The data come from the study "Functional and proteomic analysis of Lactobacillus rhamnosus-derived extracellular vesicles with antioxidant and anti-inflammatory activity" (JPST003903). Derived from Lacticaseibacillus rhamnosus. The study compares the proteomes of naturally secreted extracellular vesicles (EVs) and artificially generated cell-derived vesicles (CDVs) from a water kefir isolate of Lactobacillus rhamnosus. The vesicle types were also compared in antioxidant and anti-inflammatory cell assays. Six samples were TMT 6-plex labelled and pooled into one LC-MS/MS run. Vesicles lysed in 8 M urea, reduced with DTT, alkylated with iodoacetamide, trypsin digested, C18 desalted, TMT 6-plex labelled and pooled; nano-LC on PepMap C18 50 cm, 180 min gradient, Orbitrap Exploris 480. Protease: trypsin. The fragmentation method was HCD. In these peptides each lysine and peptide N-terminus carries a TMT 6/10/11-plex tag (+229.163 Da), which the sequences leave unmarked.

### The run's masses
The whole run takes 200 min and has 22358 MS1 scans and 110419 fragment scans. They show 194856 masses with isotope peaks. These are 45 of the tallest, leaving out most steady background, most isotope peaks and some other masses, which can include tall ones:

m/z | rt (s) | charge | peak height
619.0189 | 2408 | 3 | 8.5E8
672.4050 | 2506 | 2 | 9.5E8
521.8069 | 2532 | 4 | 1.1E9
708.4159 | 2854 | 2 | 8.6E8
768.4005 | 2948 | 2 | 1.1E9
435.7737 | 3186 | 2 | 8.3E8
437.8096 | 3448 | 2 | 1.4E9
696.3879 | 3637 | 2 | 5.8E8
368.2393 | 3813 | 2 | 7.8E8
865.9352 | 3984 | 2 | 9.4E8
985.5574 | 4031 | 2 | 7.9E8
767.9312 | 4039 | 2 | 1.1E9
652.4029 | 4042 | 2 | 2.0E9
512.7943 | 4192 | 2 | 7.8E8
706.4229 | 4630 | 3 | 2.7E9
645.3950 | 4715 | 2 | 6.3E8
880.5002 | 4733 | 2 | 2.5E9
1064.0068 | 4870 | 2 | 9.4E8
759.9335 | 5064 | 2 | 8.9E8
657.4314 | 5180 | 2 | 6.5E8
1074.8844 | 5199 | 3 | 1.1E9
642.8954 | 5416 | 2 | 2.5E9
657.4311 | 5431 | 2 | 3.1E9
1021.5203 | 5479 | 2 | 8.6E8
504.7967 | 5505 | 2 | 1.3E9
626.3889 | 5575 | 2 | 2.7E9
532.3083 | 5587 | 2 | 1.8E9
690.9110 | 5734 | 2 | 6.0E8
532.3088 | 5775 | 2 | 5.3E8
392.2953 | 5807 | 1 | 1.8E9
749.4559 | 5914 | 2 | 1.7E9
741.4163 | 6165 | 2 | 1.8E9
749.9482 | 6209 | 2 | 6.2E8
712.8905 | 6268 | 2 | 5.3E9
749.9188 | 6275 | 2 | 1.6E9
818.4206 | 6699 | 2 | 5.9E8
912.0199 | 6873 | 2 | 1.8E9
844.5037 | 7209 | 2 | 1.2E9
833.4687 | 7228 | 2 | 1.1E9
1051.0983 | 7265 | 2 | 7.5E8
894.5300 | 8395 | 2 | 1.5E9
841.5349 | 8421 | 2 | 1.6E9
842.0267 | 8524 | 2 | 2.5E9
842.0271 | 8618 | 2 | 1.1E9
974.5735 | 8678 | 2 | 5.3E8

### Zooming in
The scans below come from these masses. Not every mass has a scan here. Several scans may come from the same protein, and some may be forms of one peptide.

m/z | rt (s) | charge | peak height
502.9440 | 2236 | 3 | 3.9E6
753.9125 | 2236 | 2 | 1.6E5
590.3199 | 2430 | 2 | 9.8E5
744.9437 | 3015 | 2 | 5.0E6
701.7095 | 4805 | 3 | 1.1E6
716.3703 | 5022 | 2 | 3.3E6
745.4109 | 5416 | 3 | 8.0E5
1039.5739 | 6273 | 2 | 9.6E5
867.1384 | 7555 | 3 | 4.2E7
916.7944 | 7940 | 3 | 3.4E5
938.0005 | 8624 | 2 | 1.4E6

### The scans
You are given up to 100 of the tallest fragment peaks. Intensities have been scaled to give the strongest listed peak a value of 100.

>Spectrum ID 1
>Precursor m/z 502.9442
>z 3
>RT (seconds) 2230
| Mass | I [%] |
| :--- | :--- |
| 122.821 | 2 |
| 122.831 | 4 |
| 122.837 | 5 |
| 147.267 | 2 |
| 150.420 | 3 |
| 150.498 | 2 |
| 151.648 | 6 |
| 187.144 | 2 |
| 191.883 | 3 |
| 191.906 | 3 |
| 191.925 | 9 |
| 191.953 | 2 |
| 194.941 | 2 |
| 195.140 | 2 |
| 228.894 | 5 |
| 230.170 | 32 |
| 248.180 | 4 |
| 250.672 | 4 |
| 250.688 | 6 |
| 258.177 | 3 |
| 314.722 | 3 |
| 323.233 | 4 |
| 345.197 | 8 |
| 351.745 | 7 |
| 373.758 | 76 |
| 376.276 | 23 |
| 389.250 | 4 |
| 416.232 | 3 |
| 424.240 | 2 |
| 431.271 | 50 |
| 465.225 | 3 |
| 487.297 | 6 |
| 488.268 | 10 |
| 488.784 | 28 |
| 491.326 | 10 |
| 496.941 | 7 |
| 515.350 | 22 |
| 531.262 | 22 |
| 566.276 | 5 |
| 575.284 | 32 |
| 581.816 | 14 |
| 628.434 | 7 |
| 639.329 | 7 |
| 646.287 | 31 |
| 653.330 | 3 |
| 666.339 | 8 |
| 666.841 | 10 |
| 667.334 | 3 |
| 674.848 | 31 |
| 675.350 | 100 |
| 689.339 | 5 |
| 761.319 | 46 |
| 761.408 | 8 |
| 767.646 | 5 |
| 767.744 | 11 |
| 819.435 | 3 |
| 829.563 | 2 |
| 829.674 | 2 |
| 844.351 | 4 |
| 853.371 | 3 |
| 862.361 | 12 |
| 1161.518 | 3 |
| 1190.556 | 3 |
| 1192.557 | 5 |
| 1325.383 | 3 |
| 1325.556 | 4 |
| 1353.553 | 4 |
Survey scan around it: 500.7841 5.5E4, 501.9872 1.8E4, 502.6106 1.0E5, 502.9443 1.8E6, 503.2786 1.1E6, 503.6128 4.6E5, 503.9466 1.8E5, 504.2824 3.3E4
Fragment assignments: 230.170 is cleaved tag | 258.177 is y2-NH3^2 | 314.722 is y3-NH3^2 | 323.233 is y3^2 | 345.197 is b1 | 373.758 is y4^2 | 376.276 is y1 | 416.232 is b2 | 431.271 is y5^2 | 488.784 is y6^2 | 496.941 is precursor-H2O^3 | 515.350 is y2-NH3 | 531.262 is b3 | 566.276 is b8^2 | 581.816 is y8^2 | 628.434 is y3-NH3 | 646.287 is b4 | 761.319 is b5 | 844.351 is b6-H2O | 862.361 is b6
Hits:
* DADDDTIRK: 0.99

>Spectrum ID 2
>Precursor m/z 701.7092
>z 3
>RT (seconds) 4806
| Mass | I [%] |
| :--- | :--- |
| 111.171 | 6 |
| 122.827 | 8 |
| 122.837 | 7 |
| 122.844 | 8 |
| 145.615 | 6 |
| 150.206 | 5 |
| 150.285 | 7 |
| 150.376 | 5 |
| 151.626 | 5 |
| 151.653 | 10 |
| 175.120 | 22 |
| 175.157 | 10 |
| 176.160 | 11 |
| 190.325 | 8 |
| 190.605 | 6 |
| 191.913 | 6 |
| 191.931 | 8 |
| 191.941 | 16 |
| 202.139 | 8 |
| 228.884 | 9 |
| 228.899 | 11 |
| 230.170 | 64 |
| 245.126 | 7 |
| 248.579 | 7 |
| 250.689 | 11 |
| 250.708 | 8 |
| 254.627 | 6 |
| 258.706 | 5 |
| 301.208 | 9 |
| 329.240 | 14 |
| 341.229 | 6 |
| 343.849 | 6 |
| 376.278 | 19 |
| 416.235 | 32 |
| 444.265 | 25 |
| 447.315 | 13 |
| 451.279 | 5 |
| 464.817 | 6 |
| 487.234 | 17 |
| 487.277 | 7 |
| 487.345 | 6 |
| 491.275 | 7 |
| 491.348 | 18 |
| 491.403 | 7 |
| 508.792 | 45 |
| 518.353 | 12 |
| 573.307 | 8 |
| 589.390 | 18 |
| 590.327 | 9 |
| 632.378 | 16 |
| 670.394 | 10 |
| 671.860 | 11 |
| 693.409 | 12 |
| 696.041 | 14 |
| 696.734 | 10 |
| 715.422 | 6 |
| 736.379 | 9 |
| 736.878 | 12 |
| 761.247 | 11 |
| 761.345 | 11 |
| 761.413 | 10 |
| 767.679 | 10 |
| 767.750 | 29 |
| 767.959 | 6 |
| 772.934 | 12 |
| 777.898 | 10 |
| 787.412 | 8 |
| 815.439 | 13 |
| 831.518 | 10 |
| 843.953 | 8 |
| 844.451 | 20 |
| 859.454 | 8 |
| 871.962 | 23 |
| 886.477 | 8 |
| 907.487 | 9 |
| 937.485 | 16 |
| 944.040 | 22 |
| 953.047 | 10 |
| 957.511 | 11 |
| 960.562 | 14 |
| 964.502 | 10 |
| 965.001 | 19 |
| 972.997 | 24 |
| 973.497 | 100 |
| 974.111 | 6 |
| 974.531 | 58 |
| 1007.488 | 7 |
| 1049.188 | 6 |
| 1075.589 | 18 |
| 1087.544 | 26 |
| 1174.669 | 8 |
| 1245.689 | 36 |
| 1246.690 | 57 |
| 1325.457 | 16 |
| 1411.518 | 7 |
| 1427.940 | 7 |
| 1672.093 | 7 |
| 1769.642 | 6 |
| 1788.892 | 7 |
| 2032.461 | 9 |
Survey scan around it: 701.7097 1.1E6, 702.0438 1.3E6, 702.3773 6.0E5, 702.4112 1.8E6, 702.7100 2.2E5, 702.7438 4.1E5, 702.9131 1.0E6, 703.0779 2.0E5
Fragment assignments: 175.120 is y1 | 230.170 is cleaved tag | 245.126 is y2-NH3 | 301.208 is b1 | 416.235 is b2 | 451.279 is b4^2 | 508.792 is b5^2 | 590.327 is b6^2 | 632.378 is y6 | 671.860 is b7^2 | 696.041 is precursor-NH3^3 | 736.379 is b8^2 | 736.878 is b8^2 13C | 761.413 is y7 | 777.898 is b9-H2O^2 | 844.451 is y12^2 | 871.962 is b11^2 | 965.001 is b13^2 | 1087.544 is y9
Hits:
* ADQKDYYETLGVSR: 0.99
Likely also present: VDEEIAAAK/2 at m/z 702.41, with 376.278 is y1 | 444.265 is b2 | 447.315 is y2 | 518.353 is y3 | 573.307 is b3 | 589.390 is y4 | 815.439 is b5 | 831.518 is y6 | 886.477 is b6 | 957.511 is b7 | 960.562 is y7 | 1075.589 is y8

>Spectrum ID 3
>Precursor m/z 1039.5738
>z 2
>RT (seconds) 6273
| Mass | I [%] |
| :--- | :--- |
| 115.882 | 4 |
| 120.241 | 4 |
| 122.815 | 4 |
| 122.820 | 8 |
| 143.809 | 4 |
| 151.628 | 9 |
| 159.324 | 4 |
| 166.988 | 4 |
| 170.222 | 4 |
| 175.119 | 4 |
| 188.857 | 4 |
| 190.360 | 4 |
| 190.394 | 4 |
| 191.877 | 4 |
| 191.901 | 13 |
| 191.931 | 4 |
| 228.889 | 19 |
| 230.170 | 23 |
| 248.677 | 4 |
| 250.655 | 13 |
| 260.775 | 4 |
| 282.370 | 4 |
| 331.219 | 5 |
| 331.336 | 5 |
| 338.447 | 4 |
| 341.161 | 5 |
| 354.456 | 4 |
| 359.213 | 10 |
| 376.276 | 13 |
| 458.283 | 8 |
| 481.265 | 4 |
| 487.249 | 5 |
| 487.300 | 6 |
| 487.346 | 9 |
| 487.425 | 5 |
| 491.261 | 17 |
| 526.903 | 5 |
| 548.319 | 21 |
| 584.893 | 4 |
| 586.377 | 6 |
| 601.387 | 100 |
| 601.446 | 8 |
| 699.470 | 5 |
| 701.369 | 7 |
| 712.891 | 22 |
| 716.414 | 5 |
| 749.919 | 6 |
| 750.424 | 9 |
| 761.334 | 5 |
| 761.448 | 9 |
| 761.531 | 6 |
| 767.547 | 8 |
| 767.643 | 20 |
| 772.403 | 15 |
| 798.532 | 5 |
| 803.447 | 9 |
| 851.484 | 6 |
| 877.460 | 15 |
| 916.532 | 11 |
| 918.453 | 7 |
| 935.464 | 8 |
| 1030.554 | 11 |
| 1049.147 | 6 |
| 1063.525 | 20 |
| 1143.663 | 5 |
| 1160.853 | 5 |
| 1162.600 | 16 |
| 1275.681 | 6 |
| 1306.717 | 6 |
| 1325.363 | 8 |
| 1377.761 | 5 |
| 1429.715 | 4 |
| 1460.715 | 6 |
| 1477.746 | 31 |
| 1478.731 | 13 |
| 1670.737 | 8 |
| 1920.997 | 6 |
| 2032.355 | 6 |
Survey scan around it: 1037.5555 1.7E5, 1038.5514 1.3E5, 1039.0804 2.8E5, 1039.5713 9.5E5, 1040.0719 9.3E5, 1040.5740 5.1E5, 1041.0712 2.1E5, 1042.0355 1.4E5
Fragment assignments: 230.170 is cleaved tag | 331.219 is a1 | 359.213 is b1 | 376.276 is y1 | 458.283 is b2 | 601.387 is y3 | 701.369 is b4 | 716.414 is y4 | 772.403 is b5 | 803.447 is y5 | 916.532 is y6 | 918.453 is b6-NH3 | 935.464 is b6 | 1030.554 is precursor-H2O^2 | 1063.525 is b7 | 1143.663 is y8 | 1162.600 is b8 | 1275.681 is b9 | 1306.717 is y9 | 1377.761 is y10 | 1460.715 is b11-NH3 | 1477.746 is b11
Hits:
* EVNEAYQVLSDPQK: 0.90

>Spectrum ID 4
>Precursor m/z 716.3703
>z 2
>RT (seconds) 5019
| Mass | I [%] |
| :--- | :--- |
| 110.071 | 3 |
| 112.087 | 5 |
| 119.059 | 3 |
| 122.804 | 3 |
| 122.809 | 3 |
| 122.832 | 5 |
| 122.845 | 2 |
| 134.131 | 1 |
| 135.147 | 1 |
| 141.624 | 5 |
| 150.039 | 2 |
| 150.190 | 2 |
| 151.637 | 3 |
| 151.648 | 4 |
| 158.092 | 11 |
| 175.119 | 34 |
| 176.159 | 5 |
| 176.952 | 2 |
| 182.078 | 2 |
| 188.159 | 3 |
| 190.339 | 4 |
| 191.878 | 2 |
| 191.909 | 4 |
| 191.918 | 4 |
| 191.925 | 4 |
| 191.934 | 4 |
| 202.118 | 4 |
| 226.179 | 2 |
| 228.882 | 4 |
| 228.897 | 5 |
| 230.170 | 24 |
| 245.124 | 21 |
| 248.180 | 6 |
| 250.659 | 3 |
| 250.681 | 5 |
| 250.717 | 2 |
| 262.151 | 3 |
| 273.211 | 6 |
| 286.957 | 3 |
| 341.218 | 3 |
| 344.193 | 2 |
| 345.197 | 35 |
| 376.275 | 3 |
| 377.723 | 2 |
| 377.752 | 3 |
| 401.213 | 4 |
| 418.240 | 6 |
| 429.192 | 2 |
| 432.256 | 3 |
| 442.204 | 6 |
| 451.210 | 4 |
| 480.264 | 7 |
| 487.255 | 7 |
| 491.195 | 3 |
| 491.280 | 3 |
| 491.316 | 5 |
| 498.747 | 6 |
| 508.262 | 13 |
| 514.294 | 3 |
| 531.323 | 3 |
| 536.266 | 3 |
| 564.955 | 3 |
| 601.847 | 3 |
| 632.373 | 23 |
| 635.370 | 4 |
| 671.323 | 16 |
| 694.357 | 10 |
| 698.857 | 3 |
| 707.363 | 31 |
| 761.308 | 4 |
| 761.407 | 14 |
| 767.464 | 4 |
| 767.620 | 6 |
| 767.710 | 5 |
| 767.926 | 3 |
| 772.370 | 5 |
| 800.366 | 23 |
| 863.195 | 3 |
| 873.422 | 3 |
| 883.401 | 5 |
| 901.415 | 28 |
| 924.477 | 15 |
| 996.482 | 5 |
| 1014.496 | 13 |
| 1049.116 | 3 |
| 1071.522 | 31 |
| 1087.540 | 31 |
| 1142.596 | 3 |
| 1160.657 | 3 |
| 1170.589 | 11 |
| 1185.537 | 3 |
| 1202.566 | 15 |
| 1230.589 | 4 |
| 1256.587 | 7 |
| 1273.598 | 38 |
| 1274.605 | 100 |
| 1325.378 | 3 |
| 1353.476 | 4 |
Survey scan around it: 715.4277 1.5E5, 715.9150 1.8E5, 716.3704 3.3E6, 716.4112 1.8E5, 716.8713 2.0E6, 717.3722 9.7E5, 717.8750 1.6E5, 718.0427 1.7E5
Relative to scan 2, this peptide measures about 671.38 Da lighter. Shared peaks include that scan's y1, y6 and y9.
Fragment assignments: 112.087 is immonium R-NH3 | 158.092 is y1-NH3 | 175.119 is y1 | 230.170 is cleaved tag | 245.124 is y2-NH3 | 262.151 is y2 | 344.193 is y3-NH3 | 345.197 is b1 | 401.213 is y4-NH3 | 418.240 is y4 | 480.264 is a2 | 508.262 is b2 | 514.294 is y5-NH3 | 531.323 is y5 | 632.373 is y6 | 671.323 is b3 | 707.363 is precursor-H2O^2 | 772.370 is a4 | 800.366 is b4 | 873.422 is a5 | 883.401 is b5-H2O | 901.415 is b5 | 924.477 is y8 | 996.482 is b6-H2O | 1014.496 is b6 | 1071.522 is b7 | 1087.540 is y9 | 1142.596 is a8 | 1170.589 is b8
Hits:
* DYYETLGVSR: 0.99

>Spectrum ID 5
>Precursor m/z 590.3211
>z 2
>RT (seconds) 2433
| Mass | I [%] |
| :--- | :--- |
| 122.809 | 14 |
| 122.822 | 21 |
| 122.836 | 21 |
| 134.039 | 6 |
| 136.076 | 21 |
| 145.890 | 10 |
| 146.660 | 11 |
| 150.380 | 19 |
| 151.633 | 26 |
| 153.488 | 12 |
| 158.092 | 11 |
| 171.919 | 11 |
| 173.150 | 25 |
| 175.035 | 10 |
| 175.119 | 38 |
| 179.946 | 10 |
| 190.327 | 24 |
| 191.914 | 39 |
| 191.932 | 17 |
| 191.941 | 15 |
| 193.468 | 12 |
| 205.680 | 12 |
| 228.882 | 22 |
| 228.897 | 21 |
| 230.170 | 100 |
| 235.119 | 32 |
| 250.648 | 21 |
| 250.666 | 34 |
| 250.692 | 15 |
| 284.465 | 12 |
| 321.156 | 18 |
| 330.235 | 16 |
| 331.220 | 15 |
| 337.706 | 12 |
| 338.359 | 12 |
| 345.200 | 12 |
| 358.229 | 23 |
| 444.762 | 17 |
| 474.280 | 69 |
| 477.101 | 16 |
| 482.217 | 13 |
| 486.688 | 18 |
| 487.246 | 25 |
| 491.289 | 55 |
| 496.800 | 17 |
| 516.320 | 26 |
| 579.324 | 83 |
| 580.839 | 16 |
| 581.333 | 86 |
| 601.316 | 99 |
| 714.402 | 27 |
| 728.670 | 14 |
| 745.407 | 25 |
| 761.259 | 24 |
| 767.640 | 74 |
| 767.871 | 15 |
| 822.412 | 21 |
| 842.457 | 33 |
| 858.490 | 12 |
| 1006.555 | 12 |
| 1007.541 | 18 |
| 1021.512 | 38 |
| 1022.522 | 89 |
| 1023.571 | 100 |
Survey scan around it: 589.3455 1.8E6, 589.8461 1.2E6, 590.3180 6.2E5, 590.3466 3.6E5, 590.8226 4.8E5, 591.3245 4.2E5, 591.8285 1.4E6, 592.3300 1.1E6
Fragment assignments: 136.076 is immonium Y | 158.092 is y1-NH3 | 175.119 is y1 | 230.170 is cleaved tag | 321.156 is y2-NH3 | 330.235 is a1 | 358.229 is b1 | 579.324 is y4 | 601.316 is b4 | 714.402 is b5 | 822.412 is y7 | 842.457 is b6
Hits:
* QGADLQYR: 0.70
* something else: 0.30

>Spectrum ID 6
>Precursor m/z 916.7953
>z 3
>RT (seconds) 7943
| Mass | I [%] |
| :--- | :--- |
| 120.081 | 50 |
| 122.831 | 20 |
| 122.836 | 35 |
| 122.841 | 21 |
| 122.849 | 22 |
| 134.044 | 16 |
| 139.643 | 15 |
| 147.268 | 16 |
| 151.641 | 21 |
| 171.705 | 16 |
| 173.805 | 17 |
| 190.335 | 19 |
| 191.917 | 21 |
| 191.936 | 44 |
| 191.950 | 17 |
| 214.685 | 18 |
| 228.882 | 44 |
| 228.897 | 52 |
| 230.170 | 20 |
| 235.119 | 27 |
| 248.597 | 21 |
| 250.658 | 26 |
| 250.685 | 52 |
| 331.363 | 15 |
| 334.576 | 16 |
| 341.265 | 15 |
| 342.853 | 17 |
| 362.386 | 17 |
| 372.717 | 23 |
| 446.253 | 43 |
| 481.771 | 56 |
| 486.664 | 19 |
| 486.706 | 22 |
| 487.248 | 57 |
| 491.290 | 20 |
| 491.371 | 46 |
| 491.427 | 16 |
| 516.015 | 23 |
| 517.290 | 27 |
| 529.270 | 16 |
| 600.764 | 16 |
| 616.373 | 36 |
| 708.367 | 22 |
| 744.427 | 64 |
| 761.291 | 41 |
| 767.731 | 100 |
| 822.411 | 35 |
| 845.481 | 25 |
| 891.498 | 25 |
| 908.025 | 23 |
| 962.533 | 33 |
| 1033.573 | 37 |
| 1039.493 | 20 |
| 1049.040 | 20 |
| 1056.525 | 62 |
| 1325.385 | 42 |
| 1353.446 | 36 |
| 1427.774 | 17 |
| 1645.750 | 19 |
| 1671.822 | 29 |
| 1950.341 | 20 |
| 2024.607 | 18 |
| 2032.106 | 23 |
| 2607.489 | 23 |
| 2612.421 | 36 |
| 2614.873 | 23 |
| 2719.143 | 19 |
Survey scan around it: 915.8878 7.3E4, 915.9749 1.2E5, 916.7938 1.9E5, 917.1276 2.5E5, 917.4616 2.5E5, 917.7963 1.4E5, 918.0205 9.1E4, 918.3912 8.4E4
Fragment assignments: 120.081 is immonium F | 230.170 is cleaved tag | 616.373 is b4 | 708.367 is y6 | 744.427 is b5 | 822.411 is y7 | 891.498 is b6 | 962.533 is b7 | 1033.573 is b8 | 1039.493 is y9-NH3 | 1056.525 is y9
Hits:
* AALMQFAAASGEDVTPHNGTLFDR: 0.90

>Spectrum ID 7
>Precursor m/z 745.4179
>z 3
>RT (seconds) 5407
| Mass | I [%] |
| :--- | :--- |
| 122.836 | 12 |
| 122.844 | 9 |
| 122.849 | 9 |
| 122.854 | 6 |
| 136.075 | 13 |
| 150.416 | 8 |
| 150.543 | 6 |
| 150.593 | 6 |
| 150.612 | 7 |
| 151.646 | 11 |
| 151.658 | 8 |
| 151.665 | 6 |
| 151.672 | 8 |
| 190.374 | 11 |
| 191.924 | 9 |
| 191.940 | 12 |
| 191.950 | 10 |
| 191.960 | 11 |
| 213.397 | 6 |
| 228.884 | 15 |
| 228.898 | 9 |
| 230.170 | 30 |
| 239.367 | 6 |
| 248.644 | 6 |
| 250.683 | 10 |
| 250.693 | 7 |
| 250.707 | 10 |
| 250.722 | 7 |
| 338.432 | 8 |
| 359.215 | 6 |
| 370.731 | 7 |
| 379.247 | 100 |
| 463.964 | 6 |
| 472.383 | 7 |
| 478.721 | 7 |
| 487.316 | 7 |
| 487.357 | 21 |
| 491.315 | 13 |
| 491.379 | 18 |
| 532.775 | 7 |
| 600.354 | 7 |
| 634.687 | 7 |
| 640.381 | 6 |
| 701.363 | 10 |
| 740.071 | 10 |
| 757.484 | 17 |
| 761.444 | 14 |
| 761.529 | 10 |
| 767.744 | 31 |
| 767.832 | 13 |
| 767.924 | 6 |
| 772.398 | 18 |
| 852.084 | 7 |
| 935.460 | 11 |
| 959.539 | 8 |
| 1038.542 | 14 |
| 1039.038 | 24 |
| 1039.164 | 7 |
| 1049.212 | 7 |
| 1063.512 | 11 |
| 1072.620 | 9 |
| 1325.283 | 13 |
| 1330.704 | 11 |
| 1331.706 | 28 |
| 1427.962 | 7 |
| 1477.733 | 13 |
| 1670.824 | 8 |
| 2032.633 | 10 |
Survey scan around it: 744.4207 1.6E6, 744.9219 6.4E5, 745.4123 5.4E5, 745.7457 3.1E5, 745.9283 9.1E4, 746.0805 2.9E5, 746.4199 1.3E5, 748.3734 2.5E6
Compared with scan 3, the neutral mass is about 156.10 Da heavier. The peaks in common include that scan's b1, b4, b5, b6, b7 and b11. Moved by the same mass: scan 3's y3 to 757.484 (y4 here), y5 to 959.539 (y6 here), y6 to 1072.620 (y7 here).
Fragment assignments: 136.075 is immonium Y | 230.170 is cleaved tag | 359.215 is b1 | 370.731 is y4-NH3^2 | 379.247 is y4^2 | 701.363 is b4 | 757.484 is y4 | 772.398 is b5 | 935.460 is b6 | 959.539 is y6 | 1063.512 is b7 | 1072.620 is y7 | 1477.733 is b11
Hits:
* EVNEAYQVLSDPQKR: 0.90

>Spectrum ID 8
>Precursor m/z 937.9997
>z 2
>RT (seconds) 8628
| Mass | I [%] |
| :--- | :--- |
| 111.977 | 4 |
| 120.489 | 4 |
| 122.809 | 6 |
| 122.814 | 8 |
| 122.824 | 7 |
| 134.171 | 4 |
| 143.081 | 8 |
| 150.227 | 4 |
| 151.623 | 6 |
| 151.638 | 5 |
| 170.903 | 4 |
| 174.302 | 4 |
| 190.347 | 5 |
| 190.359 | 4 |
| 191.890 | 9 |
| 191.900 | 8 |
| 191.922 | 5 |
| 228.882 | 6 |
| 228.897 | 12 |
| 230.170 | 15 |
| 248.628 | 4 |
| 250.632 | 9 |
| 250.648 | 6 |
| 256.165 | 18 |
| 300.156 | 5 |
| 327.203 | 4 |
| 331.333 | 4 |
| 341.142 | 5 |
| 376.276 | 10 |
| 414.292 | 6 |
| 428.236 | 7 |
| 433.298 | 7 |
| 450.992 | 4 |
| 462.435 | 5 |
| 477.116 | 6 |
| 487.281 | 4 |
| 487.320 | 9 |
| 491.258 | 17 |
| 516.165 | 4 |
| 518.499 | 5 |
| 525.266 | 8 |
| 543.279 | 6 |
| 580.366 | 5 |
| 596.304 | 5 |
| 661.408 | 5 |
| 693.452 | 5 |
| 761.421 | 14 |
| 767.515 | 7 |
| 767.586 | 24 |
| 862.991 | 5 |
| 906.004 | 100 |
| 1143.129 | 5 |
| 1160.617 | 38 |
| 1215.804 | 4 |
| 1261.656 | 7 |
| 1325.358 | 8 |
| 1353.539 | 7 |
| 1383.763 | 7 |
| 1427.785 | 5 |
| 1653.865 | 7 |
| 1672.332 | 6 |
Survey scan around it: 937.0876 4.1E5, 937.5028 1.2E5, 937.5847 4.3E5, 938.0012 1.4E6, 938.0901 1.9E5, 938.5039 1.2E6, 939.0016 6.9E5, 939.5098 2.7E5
Fragment assignments: 230.170 is cleaved tag | 376.276 is y1 | 428.236 is b2-CH4SO | 433.298 is y2 | 580.366 is y3 | 693.452 is y4 | 906.004 is precursor-CH4SO^2 | 1383.763 is y10
Hits:
* M(+15.99)DLTFEEAIFGK: 0.55
* something else: 0.45

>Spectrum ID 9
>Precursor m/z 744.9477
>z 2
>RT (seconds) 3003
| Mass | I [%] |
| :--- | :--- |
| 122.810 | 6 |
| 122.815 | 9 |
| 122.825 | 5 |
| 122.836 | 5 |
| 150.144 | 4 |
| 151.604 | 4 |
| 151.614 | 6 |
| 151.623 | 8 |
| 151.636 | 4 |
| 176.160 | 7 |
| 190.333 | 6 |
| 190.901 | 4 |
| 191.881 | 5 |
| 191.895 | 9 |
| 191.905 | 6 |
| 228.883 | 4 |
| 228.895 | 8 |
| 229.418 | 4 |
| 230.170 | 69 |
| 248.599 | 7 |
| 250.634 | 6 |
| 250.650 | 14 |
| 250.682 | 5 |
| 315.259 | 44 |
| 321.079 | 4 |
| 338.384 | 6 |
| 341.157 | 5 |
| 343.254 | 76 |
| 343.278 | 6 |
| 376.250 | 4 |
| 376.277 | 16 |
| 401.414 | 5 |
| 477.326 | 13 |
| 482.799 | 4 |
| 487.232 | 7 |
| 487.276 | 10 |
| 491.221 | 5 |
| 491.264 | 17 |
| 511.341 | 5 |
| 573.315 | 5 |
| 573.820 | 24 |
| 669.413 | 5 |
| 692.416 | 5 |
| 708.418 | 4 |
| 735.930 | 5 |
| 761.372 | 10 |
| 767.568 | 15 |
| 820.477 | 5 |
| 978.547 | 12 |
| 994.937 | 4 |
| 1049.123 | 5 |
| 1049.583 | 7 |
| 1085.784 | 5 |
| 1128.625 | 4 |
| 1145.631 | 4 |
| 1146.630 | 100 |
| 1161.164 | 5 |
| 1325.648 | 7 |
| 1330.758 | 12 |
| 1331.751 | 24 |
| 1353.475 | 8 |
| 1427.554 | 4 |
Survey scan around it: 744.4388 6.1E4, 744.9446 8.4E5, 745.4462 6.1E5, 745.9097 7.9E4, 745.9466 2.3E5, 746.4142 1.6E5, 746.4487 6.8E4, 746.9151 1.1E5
Fragment assignments: 230.170 is cleaved tag | 315.259 is a1 | 343.254 is b1 | 376.277 is y1 | 477.326 is y2 | 511.341 is b3 | 573.820 is y9^2 | 669.413 is b5 | 692.416 is y4 | 820.477 is y5 | 978.547 is y7 | 1049.583 is y8 | 1128.625 is y9-H2O | 1146.630 is y9
Hits:
* IPAGTQSQTK: 0.90

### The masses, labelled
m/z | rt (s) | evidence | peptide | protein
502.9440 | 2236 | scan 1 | DADDDTIRK | dnaJ
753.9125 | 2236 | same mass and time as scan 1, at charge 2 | DADDDTIRK | dnaJ
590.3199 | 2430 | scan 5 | QGADLQYR (uncertain) | dnaJ, if the peptide is right
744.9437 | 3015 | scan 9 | IPAGTQSQTK | dnaJ
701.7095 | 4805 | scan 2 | ADQKDYYETLGVSR | dnaJ
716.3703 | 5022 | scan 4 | DYYETLGVSR | dnaJ
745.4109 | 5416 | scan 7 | EVNEAYQVLSDPQKR | dnaJ
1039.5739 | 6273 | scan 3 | EVNEAYQVLSDPQK | dnaJ
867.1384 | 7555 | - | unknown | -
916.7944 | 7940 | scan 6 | AALMQFAAASGEDVTPHNGTLFDR | dnaJ
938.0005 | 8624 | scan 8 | M(+15.99)DLTFEEAIFGK (uncertain) | dnaJ, if the peptide is right

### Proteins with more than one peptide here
- Scans 1, 2, 3, 4, 6, 7 and 9: 7 peptides of Chaperone protein DnaJ (dnaJ, A0A0D6U5V0). These scans cover residues 2-24, 49-63, 308-317 and 354-377 of its 386 residues. Scans 5 and 8 may belong here too.